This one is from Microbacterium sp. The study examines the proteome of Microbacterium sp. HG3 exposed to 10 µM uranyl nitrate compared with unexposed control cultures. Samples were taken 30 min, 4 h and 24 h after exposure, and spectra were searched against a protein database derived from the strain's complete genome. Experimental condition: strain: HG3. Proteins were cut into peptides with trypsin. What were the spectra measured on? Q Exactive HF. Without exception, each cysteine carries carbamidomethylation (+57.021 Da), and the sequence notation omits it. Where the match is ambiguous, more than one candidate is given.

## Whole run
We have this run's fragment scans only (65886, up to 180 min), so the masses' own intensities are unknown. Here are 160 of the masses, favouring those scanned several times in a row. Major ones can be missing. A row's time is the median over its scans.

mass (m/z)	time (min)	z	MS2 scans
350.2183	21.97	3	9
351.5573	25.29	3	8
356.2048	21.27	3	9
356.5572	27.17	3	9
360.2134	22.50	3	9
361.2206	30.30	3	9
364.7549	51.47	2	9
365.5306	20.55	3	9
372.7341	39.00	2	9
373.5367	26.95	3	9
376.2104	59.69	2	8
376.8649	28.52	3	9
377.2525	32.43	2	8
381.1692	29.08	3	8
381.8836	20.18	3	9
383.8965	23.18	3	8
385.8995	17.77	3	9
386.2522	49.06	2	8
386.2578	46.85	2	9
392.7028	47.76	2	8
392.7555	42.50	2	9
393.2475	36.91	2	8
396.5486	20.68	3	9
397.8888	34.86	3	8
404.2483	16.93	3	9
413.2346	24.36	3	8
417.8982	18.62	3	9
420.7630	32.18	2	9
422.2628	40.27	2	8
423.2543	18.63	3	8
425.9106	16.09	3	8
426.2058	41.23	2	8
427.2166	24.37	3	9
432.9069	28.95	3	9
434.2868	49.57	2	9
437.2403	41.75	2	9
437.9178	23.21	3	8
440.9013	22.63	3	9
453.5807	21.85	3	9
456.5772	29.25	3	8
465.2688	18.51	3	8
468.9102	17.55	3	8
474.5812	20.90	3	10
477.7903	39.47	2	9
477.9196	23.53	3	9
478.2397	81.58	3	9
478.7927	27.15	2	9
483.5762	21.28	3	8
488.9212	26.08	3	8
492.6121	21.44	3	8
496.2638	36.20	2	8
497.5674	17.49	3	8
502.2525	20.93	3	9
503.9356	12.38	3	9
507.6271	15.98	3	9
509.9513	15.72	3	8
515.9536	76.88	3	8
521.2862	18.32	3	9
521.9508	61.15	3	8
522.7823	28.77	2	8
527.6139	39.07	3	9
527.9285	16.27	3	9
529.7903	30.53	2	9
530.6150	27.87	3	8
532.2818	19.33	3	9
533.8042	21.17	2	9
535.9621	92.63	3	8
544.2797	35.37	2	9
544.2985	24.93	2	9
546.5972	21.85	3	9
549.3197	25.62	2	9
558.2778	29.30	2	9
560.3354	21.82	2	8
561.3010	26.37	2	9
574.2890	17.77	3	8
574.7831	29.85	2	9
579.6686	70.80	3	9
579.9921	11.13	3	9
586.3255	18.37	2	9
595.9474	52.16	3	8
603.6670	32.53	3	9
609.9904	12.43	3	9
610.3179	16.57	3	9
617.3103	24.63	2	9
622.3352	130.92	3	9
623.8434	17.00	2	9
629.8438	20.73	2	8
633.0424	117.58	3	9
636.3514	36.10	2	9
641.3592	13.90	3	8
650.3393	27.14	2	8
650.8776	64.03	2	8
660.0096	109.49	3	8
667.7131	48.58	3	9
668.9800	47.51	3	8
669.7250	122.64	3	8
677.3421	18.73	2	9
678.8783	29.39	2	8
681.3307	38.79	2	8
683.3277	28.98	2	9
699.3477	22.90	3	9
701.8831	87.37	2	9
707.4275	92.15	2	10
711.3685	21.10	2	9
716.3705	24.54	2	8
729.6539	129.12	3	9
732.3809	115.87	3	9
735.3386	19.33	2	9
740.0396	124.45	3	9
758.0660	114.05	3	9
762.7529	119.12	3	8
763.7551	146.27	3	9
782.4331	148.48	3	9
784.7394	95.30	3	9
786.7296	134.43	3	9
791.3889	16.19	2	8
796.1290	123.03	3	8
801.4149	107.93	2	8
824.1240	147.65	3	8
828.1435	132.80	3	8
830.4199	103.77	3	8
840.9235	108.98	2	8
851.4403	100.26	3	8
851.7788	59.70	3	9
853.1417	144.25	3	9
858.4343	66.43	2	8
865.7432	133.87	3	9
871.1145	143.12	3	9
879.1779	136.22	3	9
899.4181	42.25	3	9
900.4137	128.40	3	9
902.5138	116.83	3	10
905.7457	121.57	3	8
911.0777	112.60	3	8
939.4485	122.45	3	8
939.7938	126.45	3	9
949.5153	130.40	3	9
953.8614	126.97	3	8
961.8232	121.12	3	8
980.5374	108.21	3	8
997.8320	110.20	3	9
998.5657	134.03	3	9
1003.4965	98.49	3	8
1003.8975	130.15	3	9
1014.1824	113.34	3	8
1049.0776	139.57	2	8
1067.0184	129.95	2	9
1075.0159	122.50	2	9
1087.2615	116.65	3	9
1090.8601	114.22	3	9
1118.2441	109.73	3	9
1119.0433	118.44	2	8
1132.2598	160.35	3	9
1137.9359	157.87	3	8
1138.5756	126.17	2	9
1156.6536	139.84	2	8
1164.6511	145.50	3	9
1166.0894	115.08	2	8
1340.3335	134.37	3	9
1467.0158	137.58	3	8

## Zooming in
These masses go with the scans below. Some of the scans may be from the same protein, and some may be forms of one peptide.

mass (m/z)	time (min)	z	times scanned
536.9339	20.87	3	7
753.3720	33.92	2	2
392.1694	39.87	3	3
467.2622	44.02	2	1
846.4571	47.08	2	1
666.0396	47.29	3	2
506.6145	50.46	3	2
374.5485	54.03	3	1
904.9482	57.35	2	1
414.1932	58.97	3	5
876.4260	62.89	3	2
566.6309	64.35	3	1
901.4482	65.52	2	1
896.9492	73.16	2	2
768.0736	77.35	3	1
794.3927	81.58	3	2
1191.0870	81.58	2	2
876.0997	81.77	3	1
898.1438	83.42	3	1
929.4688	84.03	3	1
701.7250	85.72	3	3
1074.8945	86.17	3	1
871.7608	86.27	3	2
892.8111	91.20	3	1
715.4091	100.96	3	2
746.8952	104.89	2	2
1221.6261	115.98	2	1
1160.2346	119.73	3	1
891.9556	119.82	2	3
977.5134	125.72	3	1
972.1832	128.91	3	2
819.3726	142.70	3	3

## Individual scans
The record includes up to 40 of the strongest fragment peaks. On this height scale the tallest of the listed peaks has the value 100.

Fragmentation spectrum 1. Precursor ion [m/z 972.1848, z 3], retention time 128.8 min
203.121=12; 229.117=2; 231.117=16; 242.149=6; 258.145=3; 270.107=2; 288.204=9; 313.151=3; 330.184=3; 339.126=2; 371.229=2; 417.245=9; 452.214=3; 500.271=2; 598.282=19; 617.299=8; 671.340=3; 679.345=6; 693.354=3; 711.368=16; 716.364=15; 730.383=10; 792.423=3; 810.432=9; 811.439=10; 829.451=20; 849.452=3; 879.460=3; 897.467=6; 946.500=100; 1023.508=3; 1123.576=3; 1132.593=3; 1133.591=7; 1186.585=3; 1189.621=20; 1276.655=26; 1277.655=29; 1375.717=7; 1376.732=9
Assignment: VMVESGLLPDGSLQLVSGSVPGLFDELR, 0.90
Explained peaks:
- a2, 203.121
- int VE, 229.117
- b2, 231.117
- int LQ, 242.149
- int SGL, 258.145
- int PDG, 270.107
- y2, 288.204
- b3, 330.184
- int SGLL, 371.229
- y3, 417.245
- int PDGSLQ, 598.282
- y5, 679.345
- b7, 716.364
- y6, 792.423
- b8-H2O, 811.439
- b8, 829.451
- y7, 849.452
- y8, 946.500
- b10-H2O, 1023.508
- y10, 1132.593
- y11, 1189.621
- y12, 1276.655
- y12 isotope, 1277.655
- y13, 1375.717
- y13 isotope, 1376.732

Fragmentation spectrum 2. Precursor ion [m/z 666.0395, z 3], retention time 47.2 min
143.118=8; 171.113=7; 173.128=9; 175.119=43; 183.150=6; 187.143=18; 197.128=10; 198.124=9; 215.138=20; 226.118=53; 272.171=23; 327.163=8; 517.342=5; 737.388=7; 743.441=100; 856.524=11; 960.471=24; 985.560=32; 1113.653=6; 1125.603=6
Assignment: GAPQTVDTLKEIPETLKR, 0.90
Explained peaks:
- y1, 175.119
- int TL-CO, 187.143
- int TL-H2O, 197.128
- a3, 198.124
- int TL, 215.138
- b3, 226.118
- int PQT, 327.163
- y4, 517.342
- y6, 743.441
- y7, 856.524
- y8, 985.560
- y9, 1113.653

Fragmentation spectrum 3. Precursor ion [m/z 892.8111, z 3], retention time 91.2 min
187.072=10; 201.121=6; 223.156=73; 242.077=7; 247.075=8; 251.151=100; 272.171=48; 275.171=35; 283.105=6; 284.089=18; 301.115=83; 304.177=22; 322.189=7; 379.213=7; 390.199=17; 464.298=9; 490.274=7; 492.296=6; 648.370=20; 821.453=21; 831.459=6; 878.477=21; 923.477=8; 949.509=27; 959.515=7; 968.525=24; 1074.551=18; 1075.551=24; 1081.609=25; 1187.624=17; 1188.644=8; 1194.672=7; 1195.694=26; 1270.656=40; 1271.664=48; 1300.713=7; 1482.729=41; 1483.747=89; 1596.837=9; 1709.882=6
Assignment: HLAGIETVFLLPDPSHAMVSSSLVR, 0.99
Explained peaks:
- a2, 223.156
- b2, 251.151
- y5-H2O²⁺, 272.171
- b3-H2O, 304.177
- b3, 322.189
- b4, 379.213
- a5, 464.298
- b5, 492.296
- y6, 648.370
- b8, 821.453
- y8, 878.477
- y9, 949.509
- b9, 968.525
- b10, 1081.609
- b11, 1194.672
- y12, 1270.656
- y12 isotope, 1271.664
- y14, 1482.729
- b16-H2O, 1709.882
Likely interfering peptide: NGEVDMVETGSQELIDQVKDVDGAK [z=3] - y3 275.171, b3 301.115, y4 390.199, y8 831.459, y9 959.515, y10 1074.551, y11 1187.624, y12 1300.713

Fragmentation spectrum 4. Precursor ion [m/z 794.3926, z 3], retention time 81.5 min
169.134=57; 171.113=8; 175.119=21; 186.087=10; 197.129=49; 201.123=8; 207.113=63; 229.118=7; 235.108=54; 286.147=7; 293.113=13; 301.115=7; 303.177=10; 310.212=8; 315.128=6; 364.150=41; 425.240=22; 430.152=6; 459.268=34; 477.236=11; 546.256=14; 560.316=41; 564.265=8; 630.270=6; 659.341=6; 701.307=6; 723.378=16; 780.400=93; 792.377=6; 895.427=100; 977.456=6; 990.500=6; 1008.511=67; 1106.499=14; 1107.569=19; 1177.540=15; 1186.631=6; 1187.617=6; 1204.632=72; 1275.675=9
Assignment: AYELSLDGQEAPVIDGYTGVQR, 0.99
Explained peaks:
- int PV-CO, 169.134
- y1, 175.119
- int GQ, 186.087
- int PV, 197.129
- int LS, 201.123
- a2, 207.113
- int LD, 229.118
- b2, 235.108
- int YE, 293.113
- int DGQ, 301.115
- y2, 303.177
- int PVI, 310.212
- int GQE, 315.128
- b3, 364.150
- int PVID, 425.240
- y4, 459.268
- b4, 477.236
- b5-H2O, 546.256
- y5, 560.316
- b5, 564.265
- b6-H2O, 659.341
- y6, 723.378
- y7, 780.400
- b7, 792.377
- y8, 895.427
- b9, 977.456
- y9-H2O, 990.500
- y9, 1008.511
- b10, 1106.499
- b11, 1177.540
- y11-H2O, 1186.631
- y11, 1204.632
- y12, 1275.675

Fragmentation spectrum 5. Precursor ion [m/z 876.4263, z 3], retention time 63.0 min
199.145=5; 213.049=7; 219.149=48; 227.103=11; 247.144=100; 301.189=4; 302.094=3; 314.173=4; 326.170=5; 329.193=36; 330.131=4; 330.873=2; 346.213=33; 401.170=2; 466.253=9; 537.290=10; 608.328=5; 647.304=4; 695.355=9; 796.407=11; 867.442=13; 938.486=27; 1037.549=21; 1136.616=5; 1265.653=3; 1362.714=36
Assignment: VFVVDDASTDDTPEVVAATSAAHPGR, 0.99
Explained peaks:
- int VV, 199.145
- a2, 219.149
- int PE, 227.103
- b2, 247.144
- int VVD, 314.173
- int PEV, 326.170
- y3, 329.193
- int VDD, 330.131
- b3, 346.213
- int VDDA, 401.170
- y4, 466.253
- y5, 537.290
- y6, 608.328
- y7, 695.355
- y8, 796.407
- y9, 867.442
- y10, 938.486
- y11, 1037.549
- y12, 1136.616
- y13, 1265.653
- y14, 1362.714

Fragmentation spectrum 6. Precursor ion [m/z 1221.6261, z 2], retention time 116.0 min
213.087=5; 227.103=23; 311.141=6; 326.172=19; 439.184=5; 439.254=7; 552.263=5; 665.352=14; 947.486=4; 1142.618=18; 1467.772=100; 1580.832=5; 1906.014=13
Assignment: YFPEPDLLPVEPSAELVEELR, 0.90
Explained peaks:
- int PD, 213.087
- int PE, 227.103
- b2, 311.141
- int PDL, 326.172
- int PEPD, 439.184
- int PDLL, 439.254
- int PEPDL, 552.263
- int PEPDLL, 665.352
- y10, 1142.618
- y13, 1467.772
- y14, 1580.832
- y17, 1906.014

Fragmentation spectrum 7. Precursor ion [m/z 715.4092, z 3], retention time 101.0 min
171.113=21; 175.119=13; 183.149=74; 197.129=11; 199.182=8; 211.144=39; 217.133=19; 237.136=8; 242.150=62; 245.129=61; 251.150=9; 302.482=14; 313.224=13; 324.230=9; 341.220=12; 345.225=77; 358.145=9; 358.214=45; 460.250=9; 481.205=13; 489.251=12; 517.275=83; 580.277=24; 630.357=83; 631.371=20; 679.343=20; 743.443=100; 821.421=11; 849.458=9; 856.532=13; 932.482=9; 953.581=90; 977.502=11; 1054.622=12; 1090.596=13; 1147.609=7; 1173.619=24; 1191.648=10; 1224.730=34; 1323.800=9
Assignment: AGLVDDLHVGITPILIGDGIR, 0.99
Explained peaks:
- int GL, 171.113
- y1, 175.119
- int PI-CO, 183.149
- int PI, 211.144
- int HV, 237.136
- b3, 242.150
- int LH, 251.150
- a4, 313.224
- int PIL, 324.230
- b4, 341.220
- y3, 345.225
- y4, 460.250
- int DDLH, 481.205
- b10²⁺, 489.251
- y5, 517.275
- y6, 630.357
- y7, 743.443
- b8, 821.421
- y8, 856.532
- y9, 953.581
- b10, 977.502
- y10, 1054.622
- b11, 1090.596
- b12-H2O, 1173.619
- b12, 1191.648
- y12, 1224.730
- y13, 1323.800

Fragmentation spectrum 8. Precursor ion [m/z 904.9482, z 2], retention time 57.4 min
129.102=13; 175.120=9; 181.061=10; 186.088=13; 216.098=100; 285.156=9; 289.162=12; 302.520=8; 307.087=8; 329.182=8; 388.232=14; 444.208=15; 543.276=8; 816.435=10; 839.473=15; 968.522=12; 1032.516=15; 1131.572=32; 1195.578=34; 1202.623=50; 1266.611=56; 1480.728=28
Assignment: SQIDVAYESPM[+15.9949]AIVNR, 0.99
Explained peaks:
- y1, 175.120
- b2, 216.098
- y2, 289.162
- b3, 329.182
- y3, 388.232
- b4, 444.208
- b5, 543.276
- y7, 816.435
- y8-CH4SO, 839.473
- y9-CH4SO, 968.522
- y9, 1032.516
- y10, 1195.578
- y11-CH4SO, 1202.623
- y11, 1266.611
- y13, 1480.728

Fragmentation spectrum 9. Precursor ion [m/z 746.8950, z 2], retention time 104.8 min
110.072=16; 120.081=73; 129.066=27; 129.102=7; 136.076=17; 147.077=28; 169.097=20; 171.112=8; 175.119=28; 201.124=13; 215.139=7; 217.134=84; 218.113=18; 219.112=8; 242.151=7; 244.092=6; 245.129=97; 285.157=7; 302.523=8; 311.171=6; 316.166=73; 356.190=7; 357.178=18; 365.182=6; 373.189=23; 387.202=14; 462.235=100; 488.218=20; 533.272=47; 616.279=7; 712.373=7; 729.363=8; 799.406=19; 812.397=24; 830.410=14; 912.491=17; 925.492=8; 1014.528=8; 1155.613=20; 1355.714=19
Assignment: unidentified
A peptide near this m/z would explain some peaks: IGNAIDSIVSLGSVLSGTHLER [z=3] - b2 171.112, y1 175.119, b3 285.157, y6 712.373, y7 799.406, y8 912.491, y11 1155.613

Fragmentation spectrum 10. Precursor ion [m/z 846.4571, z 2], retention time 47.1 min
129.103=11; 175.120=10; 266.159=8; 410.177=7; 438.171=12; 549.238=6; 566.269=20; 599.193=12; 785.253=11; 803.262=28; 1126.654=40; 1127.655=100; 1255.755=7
Assignment: DANHKPELLVALSER, 0.60
Explained peaks:
- y1, 175.120
- a4, 410.177
- b4, 438.171
- b5-NH3, 549.238
- b5, 566.269
- y10, 1126.654

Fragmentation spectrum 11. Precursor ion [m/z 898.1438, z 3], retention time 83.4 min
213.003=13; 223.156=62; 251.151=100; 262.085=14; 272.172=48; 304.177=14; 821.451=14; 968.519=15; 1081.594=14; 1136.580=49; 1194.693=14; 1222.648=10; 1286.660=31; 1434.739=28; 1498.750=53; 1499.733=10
Compared with scan 3, this peptide measures about 16.00 Da heavier. The peaks in common include scan 3's b2, b8, b9, b10 and b11. Shifted by that mass: that scan's y12 to 1286.660, y14 to 1498.750.
Assignment: HLAGIETVFLLPDPSHAM[+15.9949]VSSSLVR, 0.90
Explained peaks:
- a2, 223.156
- b2, 251.151
- y5-H2O²⁺, 272.172
- b3-H2O, 304.177
- b8, 821.451
- b9, 968.519
- b10, 1081.594
- b11, 1194.693
- y12-CH4SO, 1222.648
- y12, 1286.660
- y14-CH4SO, 1434.739
- y14, 1498.750

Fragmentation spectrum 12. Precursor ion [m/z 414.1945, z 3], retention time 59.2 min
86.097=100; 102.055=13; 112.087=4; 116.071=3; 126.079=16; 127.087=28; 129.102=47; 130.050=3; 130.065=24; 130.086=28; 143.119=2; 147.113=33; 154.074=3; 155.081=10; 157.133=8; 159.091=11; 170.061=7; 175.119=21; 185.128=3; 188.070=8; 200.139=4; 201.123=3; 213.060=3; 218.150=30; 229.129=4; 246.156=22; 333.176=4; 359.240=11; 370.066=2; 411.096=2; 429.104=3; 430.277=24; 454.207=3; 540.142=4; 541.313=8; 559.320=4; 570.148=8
Assignment: none found

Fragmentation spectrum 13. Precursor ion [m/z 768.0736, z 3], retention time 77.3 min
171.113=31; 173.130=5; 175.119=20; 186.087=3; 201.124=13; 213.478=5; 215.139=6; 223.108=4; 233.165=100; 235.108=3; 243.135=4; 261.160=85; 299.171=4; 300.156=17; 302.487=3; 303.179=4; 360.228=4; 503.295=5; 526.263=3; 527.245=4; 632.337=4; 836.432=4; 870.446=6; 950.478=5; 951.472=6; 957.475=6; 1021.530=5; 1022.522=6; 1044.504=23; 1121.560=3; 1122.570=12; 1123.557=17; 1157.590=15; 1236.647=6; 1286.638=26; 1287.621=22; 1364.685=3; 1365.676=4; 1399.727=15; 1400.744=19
Assignment: FLVTGSANLLELSSTHESLAGR, 0.99
Explained peaks:
- int VT-CO, 173.130
- y1, 175.119
- int AN, 186.087
- int VT, 201.124
- int LE-CO, 215.139
- a2, 233.165
- int LE, 243.135
- b2, 261.160
- int ANL, 299.171
- y3, 303.179
- b3, 360.228
- y5, 503.295
- y6, 632.337
- y8, 870.446
- y9, 957.475
- y20²⁺, 1021.530
- y10, 1044.504
- y11, 1157.590
- y12, 1286.638
- y13, 1399.727

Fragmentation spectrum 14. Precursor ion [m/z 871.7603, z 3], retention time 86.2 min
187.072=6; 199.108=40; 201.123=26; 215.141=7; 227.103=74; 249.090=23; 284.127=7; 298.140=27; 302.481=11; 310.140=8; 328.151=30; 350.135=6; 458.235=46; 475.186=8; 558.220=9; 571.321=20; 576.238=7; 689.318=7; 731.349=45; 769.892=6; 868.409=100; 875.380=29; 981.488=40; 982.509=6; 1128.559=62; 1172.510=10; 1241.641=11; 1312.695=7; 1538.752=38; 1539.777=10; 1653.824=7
Assignment: VTPETM[+15.9949]TLADPEAIFIHCLPADR, 0.99
Explained peaks:
- int AD, 187.072
- int TP, 199.108
- b2, 201.123
- int TL, 215.141
- int PE, 227.103
- int TM[+15.9949], 249.090
- int PEA, 298.140
- int TPE-H2O, 310.140
- int TPE, 328.151
- int TM[+15.9949]T, 350.135
- y4, 458.235
- int PETM[+15.9949], 475.186
- y5, 571.321
- int PETM[+15.9949]TL, 689.318
- y6, 731.349
- y13²⁺, 769.892
- y7, 868.409
- y8, 981.488
- y9, 1128.559
- y10, 1241.641
- y11, 1312.695
- y14, 1653.824

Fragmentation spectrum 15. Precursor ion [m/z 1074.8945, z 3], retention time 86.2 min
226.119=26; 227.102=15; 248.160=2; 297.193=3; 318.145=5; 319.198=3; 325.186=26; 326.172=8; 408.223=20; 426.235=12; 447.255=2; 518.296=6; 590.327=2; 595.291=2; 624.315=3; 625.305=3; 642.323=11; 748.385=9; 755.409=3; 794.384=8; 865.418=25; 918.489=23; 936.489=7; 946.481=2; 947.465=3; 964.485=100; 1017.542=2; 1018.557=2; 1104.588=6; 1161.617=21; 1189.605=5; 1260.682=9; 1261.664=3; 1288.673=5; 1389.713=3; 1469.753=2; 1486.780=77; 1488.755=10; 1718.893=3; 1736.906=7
Assignment: HVATADQAAVPQVTFSIPEVGSVGLTEAQATK, 0.99
Explained peaks:
- int PQ, 226.119
- int PE, 227.102
- y2, 248.160
- y3, 319.198
- int VPQ, 325.186
- int PEV, 326.172
- int PQVT, 426.235
- y4, 447.255
- y5, 518.296
- b6, 595.291
- y7, 748.385
- b8, 794.384
- b9, 865.418
- y9, 918.489
- a10, 936.489
- b10-H2O, 946.481
- b10-NH3, 947.465
- b10, 964.485
- y10, 1017.542
- y11, 1104.588
- y12, 1161.617
- b12, 1189.605
- y13, 1260.682
- b13, 1288.673
- b14, 1389.713
- y15-NH3, 1469.753
- y15, 1486.780
- b17-H2O, 1718.893
- b17, 1736.906

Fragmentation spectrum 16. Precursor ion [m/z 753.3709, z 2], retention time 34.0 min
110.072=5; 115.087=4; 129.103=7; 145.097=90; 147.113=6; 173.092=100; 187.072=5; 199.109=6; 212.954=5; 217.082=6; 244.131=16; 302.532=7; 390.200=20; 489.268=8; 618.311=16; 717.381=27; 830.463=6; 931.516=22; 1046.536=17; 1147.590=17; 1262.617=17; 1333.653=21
Assignment: TAADTDTLVEVNEK, 0.99
Explained peaks:
- y1-H2O, 129.103
- a2, 145.097
- y1, 147.113
- b2, 173.092
- int AD, 187.072
- int DT, 217.082
- b3, 244.131
- y3, 390.200
- y4, 489.268
- y5, 618.311
- y6, 717.381
- y7, 830.463
- y8, 931.516
- y9, 1046.536
- y10, 1147.590
- y11, 1262.617
- y12, 1333.653

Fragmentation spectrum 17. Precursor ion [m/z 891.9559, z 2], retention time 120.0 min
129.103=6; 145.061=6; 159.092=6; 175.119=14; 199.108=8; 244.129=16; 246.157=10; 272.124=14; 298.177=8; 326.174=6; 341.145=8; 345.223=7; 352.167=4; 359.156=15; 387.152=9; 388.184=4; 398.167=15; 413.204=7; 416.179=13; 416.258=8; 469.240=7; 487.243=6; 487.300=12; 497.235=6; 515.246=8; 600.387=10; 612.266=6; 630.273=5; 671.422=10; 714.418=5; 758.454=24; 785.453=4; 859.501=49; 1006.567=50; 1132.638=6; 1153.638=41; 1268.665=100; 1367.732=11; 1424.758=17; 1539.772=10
Assignment: SGVDGVDFFTSAIAAVAR, 0.99
Explained peaks:
- b2, 145.061
- y1, 175.119
- b3, 244.129
- y2, 246.157
- int GVD, 272.124
- b4-H2O, 341.145
- y3, 345.223
- b4, 359.156
- int DGVD, 387.152
- a5, 388.184
- b5-H2O, 398.167
- b5, 416.179
- y4, 416.258
- y5, 487.300
- b6-H2O, 497.235
- b6, 515.246
- y6, 600.387
- b7-H2O, 612.266
- b7, 630.273
- y7, 671.422
- y8, 758.454
- y9, 859.501
- y10, 1006.567
- y11, 1153.638
- y12, 1268.665
- y13, 1367.732
- y14, 1424.758
- y15, 1539.772

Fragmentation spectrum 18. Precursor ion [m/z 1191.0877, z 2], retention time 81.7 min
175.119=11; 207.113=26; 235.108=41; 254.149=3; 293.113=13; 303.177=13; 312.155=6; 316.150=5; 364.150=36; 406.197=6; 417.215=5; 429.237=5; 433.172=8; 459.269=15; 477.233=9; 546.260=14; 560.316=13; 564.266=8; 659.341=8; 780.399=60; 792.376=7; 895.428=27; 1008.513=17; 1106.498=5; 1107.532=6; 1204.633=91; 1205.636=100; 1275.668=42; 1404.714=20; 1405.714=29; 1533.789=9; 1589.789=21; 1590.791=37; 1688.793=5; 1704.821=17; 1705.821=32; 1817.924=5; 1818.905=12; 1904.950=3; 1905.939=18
Same neutral mass as scan 4, at another charge and at about the same time. Shared peaks include scan 4's y2, y4, y5, y7, y8, y9, y11 and y12.
Assignment: AYELSLDGQEAPVIDGYTGVQR, 0.99
Explained peaks:
- y1, 175.119
- a2, 207.113
- b2, 235.108
- int YE, 293.113
- y2, 303.177
- int SLD, 316.150
- b3, 364.150
- int YEL, 406.197
- int LSLD, 429.237
- y4, 459.269
- b4, 477.233
- b5-H2O, 546.260
- y5, 560.316
- b5, 564.266
- b6-H2O, 659.341
- y7, 780.399
- b7, 792.376
- y8, 895.428
- y9, 1008.513
- b10, 1106.498
- y11, 1204.633
- y11 isotope, 1205.636
- y12, 1275.668
- y13, 1404.714
- y13 isotope, 1405.714
- y15, 1589.789
- y15 isotope, 1590.791
- y16, 1704.821
- y16 isotope, 1705.821
- y18, 1904.950

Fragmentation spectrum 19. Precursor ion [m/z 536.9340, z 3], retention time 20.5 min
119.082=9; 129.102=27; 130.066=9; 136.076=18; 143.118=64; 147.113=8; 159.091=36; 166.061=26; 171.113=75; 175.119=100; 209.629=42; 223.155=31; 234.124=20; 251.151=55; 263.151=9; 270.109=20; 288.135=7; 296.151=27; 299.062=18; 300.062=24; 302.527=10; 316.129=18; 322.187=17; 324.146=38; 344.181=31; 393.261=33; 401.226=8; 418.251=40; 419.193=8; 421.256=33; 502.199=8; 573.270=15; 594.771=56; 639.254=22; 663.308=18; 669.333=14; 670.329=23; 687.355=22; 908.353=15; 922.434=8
Assignment: VALHWEGEPGDSRR, 0.90
Explained peaks:
- a2, 143.118
- W immonium, 159.091
- b2, 171.113
- y1, 175.119
- y3²⁺, 209.629
- int LH-CO, 223.155
- int LH, 251.151
- int PGD, 270.109
- int WE-CO, 288.135
- int HW-CO, 296.151
- int WE, 316.129
- int ALH, 322.187
- int HW, 324.146
- y6²⁺, 344.181
- a4, 393.261
- y3-NH3, 401.226
- y3, 418.251
- b4, 421.256
- y5-NH3, 573.270
- y10²⁺, 594.771
- y11²⁺, 663.308
- y6-H2O, 669.333
- y6-NH3, 670.329
- y6, 687.355
- b8, 922.434

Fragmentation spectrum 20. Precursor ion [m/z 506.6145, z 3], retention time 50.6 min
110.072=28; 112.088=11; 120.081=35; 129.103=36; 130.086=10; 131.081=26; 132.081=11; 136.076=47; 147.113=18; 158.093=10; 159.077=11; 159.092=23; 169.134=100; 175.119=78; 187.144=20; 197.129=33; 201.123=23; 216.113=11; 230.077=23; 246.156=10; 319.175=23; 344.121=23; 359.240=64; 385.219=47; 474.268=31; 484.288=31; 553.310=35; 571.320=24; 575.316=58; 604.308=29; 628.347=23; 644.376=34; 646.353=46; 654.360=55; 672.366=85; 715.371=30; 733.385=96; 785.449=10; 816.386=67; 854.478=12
Assignment: RIDVSTLSATDLAR, 0.99
Explained peaks:
- R-NH3 immonium, 112.088
- int SA-CO, 131.081
- y1-NH3, 158.093
- int SA, 159.077
- y1, 175.119
- int LS, 201.123
- y2, 246.156
- y3, 359.240
- b3, 385.219
- y4, 474.268
- b4, 484.288
- b5-H2O, 553.310
- b5, 571.320
- y5, 575.316
- y6-H2O, 628.347
- a6, 644.376
- y6, 646.353
- b6-H2O, 654.360
- b6, 672.366
- y7-H2O, 715.371
- y7, 733.385
- b7, 785.449
- b8-H2O, 854.478

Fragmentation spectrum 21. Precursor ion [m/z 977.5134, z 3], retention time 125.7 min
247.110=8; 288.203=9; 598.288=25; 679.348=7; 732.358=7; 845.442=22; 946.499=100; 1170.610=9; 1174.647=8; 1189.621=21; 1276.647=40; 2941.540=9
Relative to scan 1, this peptide measures about 15.99 Da heavier. Recurring here: scan 1's y2, y5, y8, y11 and y12. Moved by the same mass: that scan's b2 to 247.110, b7 to 732.358, b8 to 845.442.
Assignment: VM[+15.9949]VESGLLPDGSLQLVSGSVPGLFDELR, 0.90
Explained peaks:
- b2, 247.110
- y2, 288.203
- y5, 679.348
- b7, 732.358
- b8, 845.442
- y8, 946.499
- y11, 1189.621
- y12, 1276.647

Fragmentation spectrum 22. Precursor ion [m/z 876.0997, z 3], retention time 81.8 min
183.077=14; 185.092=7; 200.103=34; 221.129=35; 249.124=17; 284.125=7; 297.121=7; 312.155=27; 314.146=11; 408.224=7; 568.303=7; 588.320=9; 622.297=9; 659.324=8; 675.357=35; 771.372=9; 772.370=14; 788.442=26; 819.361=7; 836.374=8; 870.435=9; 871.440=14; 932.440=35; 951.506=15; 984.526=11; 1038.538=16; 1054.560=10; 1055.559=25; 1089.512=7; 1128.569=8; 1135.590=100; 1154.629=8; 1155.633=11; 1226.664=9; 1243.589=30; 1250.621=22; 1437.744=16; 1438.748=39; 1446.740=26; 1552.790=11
Assignment: FTPGPGVGGHCLPVDPSYLSWQVR, 0.90
Explained peaks:
- int PS, 185.092
- a2, 221.129
- b2, 249.124
- int PVD, 312.155
- int PGPGV, 408.224
- y9²⁺, 568.303
- y4, 588.320
- y5, 675.357
- y6, 788.442
- y7, 951.506
- y8, 1038.538
- y9, 1135.590
- y10, 1250.621
- y12, 1446.740
Likely interfering peptide: AQNPDAVAIVSFDQFK [z=2] - b2 200.103, b3 314.146, y6 771.372, y7 870.435, y9 1054.560

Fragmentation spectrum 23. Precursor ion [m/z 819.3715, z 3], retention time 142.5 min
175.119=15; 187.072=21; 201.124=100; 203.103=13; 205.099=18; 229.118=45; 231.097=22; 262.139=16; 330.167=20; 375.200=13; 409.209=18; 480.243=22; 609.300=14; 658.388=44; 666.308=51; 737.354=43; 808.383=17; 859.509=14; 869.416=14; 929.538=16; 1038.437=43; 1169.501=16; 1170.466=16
Assignment: DLTTDVELLGETMDDAAGEAFDK, 0.99
Explained peaks:
- int GE, 187.072
- a2, 201.124
- int TT, 203.103
- b2, 229.118
- int ET, 231.097
- y2, 262.139
- b3, 330.167
- y3, 409.209
- y4, 480.243
- y6, 666.308
- y7, 737.354
- y8, 808.383
- b8-H2O, 869.416
- y10, 1038.437

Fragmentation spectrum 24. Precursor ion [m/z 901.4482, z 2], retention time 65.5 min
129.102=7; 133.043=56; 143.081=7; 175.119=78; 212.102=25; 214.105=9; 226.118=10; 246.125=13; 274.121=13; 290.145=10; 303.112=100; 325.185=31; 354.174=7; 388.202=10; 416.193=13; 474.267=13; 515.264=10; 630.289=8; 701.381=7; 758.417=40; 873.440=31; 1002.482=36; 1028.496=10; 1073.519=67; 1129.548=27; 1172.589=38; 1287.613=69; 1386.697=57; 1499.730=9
Assignment: AACIVDVAEDGQVAIDR, 0.90
Explained peaks:
- C(cam) immonium, 133.043
- b2, 143.081
- y1, 175.119
- int CI-CO, 246.125
- int CI, 274.121
- y2, 290.145
- b3, 303.112
- a4, 388.202
- b4, 416.193
- y4, 474.267
- b5, 515.264
- b6, 630.289
- y7, 758.417
- y8, 873.440
- y9, 1002.482
- y10, 1073.519
- y11, 1172.589
- y12, 1287.613

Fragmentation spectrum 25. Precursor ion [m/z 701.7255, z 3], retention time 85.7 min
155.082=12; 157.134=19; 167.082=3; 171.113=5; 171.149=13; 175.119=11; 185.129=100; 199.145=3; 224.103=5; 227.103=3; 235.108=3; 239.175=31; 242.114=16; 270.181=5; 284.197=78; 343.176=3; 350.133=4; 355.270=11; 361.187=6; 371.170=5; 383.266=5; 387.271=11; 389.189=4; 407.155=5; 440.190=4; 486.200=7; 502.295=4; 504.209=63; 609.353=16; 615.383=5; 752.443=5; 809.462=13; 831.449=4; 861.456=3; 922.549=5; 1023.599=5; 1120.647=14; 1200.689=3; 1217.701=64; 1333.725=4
Assignment: IAVVPGSFDPPTLGHLDVIR, 0.99
Explained peaks:
- int PG, 155.082
- a2, 157.134
- int AV, 171.113
- int VV-CO, 171.149
- y1, 175.119
- b2, 185.129
- int VV, 199.145
- int PGS-H2O, 224.103
- int SF, 235.108
- int PGS, 242.114
- int AVV, 270.181
- b3, 284.197
- int SFD, 350.133
- a4, 355.270
- b4, 383.266
- y3, 387.271
- int GSFD, 407.155
- y4, 502.295
- int PGSFD, 504.209
- y11²⁺, 609.353
- y5, 615.383
- y6, 752.443
- y7, 809.462
- y8, 922.549
- y9, 1023.599
- y10, 1120.647
- y11, 1217.701
- b14-H2O, 1333.725

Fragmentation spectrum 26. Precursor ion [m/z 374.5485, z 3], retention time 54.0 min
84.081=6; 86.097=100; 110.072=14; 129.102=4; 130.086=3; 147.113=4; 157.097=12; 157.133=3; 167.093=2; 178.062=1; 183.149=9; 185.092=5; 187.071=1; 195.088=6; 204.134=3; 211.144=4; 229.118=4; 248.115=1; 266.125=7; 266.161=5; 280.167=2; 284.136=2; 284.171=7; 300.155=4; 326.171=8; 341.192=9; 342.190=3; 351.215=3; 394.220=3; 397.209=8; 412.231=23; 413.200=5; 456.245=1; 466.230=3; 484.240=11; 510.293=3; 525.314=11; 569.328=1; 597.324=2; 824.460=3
Assignment: SPIDALLAGHK, 0.99
Explained peaks:
- K-NH3 immonium, 84.081
- L/I immonium, 86.097
- H immonium, 110.072
- y1-H2O, 129.102
- y1-NH3, 130.086
- y1, 147.113
- a2, 157.097
- int GH-CO, 167.093
- int PI-CO, 183.149
- b2, 185.092
- int DA, 187.071
- int GH, 195.088
- int PI, 211.144
- int ID, 229.118
- int AGH, 266.125
- y2-H2O, 266.161
- b3-H2O, 280.167
- y2, 284.171
- int IDA, 300.155
- int PID, 326.171
- y3, 341.192
- y4-H2O, 394.220
- int PIDA, 397.209
- y4, 412.231
- b4, 413.200
- a5, 456.245
- b5-H2O, 466.230
- b5, 484.240
- int PIDAL, 510.293
- y5, 525.314
- a6, 569.328
- b6, 597.324
- y8, 824.460

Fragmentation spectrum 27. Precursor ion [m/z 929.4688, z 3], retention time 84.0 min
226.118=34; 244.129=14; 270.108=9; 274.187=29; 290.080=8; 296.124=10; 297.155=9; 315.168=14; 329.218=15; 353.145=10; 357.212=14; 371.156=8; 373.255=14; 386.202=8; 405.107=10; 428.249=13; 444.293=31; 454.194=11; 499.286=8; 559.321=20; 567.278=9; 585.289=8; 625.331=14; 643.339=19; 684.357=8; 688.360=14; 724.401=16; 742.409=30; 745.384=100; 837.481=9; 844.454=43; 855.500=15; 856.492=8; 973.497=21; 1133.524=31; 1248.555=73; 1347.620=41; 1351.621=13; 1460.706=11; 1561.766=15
Assignment: ATAIASGAVIGPDTTLVDCEVGEDAVVR, 0.99
Explained peaks:
- b3-H2O, 226.118
- b3, 244.129
- int GPD, 270.108
- y2, 274.187
- int CE, 290.080
- int SGAV, 315.168
- a4, 329.218
- b4, 357.212
- int GPDT, 371.156
- y3, 373.255
- int DCE, 405.107
- b5, 428.249
- y4, 444.293
- y5, 559.321
- b8-H2O, 625.331
- b8, 643.339
- y6, 688.360
- b9-H2O, 724.401
- b9, 742.409
- y7, 745.384
- b10-H2O, 837.481
- y8, 844.454
- b10, 855.500
- y9, 973.497
- y10, 1133.524
- y11, 1248.555
- y12, 1347.620
- y13, 1460.706
- y14, 1561.766

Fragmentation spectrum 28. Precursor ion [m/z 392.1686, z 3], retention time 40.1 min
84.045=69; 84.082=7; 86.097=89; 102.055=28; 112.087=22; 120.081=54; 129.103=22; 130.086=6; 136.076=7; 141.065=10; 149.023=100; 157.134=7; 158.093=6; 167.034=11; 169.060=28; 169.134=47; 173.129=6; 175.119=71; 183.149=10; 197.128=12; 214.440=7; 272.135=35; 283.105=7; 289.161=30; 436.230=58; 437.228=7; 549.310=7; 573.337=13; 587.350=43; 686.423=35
Assignment: unassigned

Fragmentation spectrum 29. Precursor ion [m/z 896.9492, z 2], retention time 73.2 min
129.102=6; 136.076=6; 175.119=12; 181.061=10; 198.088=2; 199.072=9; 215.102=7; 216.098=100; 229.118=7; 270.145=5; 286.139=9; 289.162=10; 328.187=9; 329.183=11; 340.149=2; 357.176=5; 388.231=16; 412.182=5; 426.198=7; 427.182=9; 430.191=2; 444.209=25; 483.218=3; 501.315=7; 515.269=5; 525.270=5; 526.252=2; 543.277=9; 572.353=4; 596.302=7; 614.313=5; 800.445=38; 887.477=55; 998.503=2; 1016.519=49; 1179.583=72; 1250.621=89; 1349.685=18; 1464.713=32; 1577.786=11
Relative to scan 8, the neutral mass is about 16.00 Da lighter. The peaks in common include that scan's b2, b3, b4, b5, y1, y2 and y3. Shifted by that mass: scan 8's y7 to 800.445, y9 to 1016.519, y10 to 1179.583, y11 to 1250.621, y13 to 1464.713.
Assignment: SQIDVAYESPMAIVNR, 0.99
Explained peaks:
- Y immonium, 136.076
- y1, 175.119
- b2-H2O, 198.088
- b2-NH3, 199.072
- int DV, 215.102
- b2, 216.098
- int ID, 229.118
- int DVA, 286.139
- y2, 289.162
- int IDV, 328.187
- b3, 329.183
- int QID, 357.176
- y3, 388.231
- b4-H2O, 426.198
- b4-NH3, 427.182
- b4, 444.209
- y4, 501.315
- b5-H2O, 525.270
- b5-NH3, 526.252
- b5, 543.277
- y5, 572.353
- b6-H2O, 596.302
- b6, 614.313
- y7, 800.445
- y8, 887.477
- y9-H2O, 998.503
- y9, 1016.519
- y10, 1179.583
- y11, 1250.621
- y12, 1349.685
- y13, 1464.713
- y14, 1577.786

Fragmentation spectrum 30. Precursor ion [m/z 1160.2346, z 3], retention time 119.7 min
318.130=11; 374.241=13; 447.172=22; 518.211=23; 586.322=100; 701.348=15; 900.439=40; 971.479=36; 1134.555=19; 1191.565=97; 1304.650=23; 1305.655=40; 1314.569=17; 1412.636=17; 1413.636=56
Assignment: not identified

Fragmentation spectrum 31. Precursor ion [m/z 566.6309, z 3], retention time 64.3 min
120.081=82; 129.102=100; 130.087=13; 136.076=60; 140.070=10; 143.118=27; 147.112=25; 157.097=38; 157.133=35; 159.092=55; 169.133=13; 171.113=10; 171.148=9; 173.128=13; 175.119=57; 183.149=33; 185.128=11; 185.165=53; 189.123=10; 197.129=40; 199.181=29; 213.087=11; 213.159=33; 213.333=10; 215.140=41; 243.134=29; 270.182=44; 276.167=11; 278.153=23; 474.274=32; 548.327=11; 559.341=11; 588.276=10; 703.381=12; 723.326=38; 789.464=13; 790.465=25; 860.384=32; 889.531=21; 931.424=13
Assignment: GVLVVLDAAHGCVTMR, 0.90
Explained peaks:
- a2, 129.102
- b2, 157.097
- y1, 175.119
- b3, 270.182
- y6, 723.326
- y7, 860.384
- y8, 931.424

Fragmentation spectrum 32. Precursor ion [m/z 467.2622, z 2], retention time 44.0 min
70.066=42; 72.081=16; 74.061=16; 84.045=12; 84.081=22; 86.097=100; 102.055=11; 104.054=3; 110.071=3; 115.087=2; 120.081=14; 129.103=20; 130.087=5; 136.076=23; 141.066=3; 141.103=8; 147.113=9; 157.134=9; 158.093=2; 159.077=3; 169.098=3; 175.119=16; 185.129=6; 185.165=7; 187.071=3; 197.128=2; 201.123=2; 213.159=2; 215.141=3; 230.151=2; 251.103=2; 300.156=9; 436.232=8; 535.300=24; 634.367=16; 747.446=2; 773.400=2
Assignment: ADIVVFNR, 0.99
Explained peaks:
- V immonium, 72.081
- L/I immonium, 86.097
- F immonium, 120.081
- y1-NH3, 158.093
- a2, 159.077
- y1, 175.119
- int IV-CO, 185.165
- b2, 187.071
- int IV, 213.159
- b3, 300.156
- y3, 436.232
- y4, 535.300
- y5, 634.367
- y6, 747.446

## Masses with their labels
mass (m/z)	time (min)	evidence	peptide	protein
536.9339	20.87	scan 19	VALHWEGEPGDSRR	-
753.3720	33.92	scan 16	TAADTDTLVEVNEK	-
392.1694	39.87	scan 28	no label	-
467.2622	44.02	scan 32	ADIVVFNR	-
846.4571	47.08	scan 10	DANHKPELLVALSER (uncertain)	-
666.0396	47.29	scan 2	GAPQTVDTLKEIPETLKR	-
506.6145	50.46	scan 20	RIDVSTLSATDLAR	-
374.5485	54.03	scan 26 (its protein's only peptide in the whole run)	SPIDALLAGHK	Transcriptional regulator (A0A4Y4B345) (rests on one peptide)
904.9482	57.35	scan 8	SQIDVAYESPM[+15.9949]AIVNR	coaD
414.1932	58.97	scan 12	no label	-
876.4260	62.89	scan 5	VFVVDDASTDDTPEVVAATSAAHPGR	-
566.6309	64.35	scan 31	GVLVVLDAAHGCVTMR	-
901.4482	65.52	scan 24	AACIVDVAEDGQVAIDR	-
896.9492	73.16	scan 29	SQIDVAYESPMAIVNR	coaD
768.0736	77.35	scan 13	FLVTGSANLLELSSTHESLAGR	-
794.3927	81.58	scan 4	AYELSLDGQEAPVIDGYTGVQR	-
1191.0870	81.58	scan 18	AYELSLDGQEAPVIDGYTGVQR	-
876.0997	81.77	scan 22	FTPGPGVGGHCLPVDPSYLSWQVR	-
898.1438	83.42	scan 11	HLAGIETVFLLPDPSHAM[+15.9949]VSSSLVR	coaD
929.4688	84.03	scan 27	ATAIASGAVIGPDTTLVDCEVGEDAVVR	-
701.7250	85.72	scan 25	IAVVPGSFDPPTLGHLDVIR	coaD
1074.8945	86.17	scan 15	HVATADQAAVPQVTFSIPEVGSVGLTEAQATK	-
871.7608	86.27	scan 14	VTPETM[+15.9949]TLADPEAIFIHCLPADR	-
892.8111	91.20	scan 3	HLAGIETVFLLPDPSHAMVSSSLVR	coaD
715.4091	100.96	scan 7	AGLVDDLHVGITPILIGDGIR	-
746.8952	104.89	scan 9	no label	-
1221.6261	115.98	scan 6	YFPEPDLLPVEPSAELVEELR	-
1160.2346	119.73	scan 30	no label	-
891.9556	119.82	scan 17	SGVDGVDFFTSAIAAVAR	-
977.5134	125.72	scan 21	VM[+15.9949]VESGLLPDGSLQLVSGSVPGLFDELR	-
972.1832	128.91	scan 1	VMVESGLLPDGSLQLVSGSVPGLFDELR	-
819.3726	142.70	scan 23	DLTTDVELLGETMDDAAGEAFDK	tsaD

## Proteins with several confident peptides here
- Scans 3, 8, 11, 25 and 29: 3 peptides of Pantetheine-phosphate adenylyltransferase (coaD, A0ACD4B1J3, Microbacterium maritypicum). These scans cover residues 5-24 and 97-137 of its 165 residues.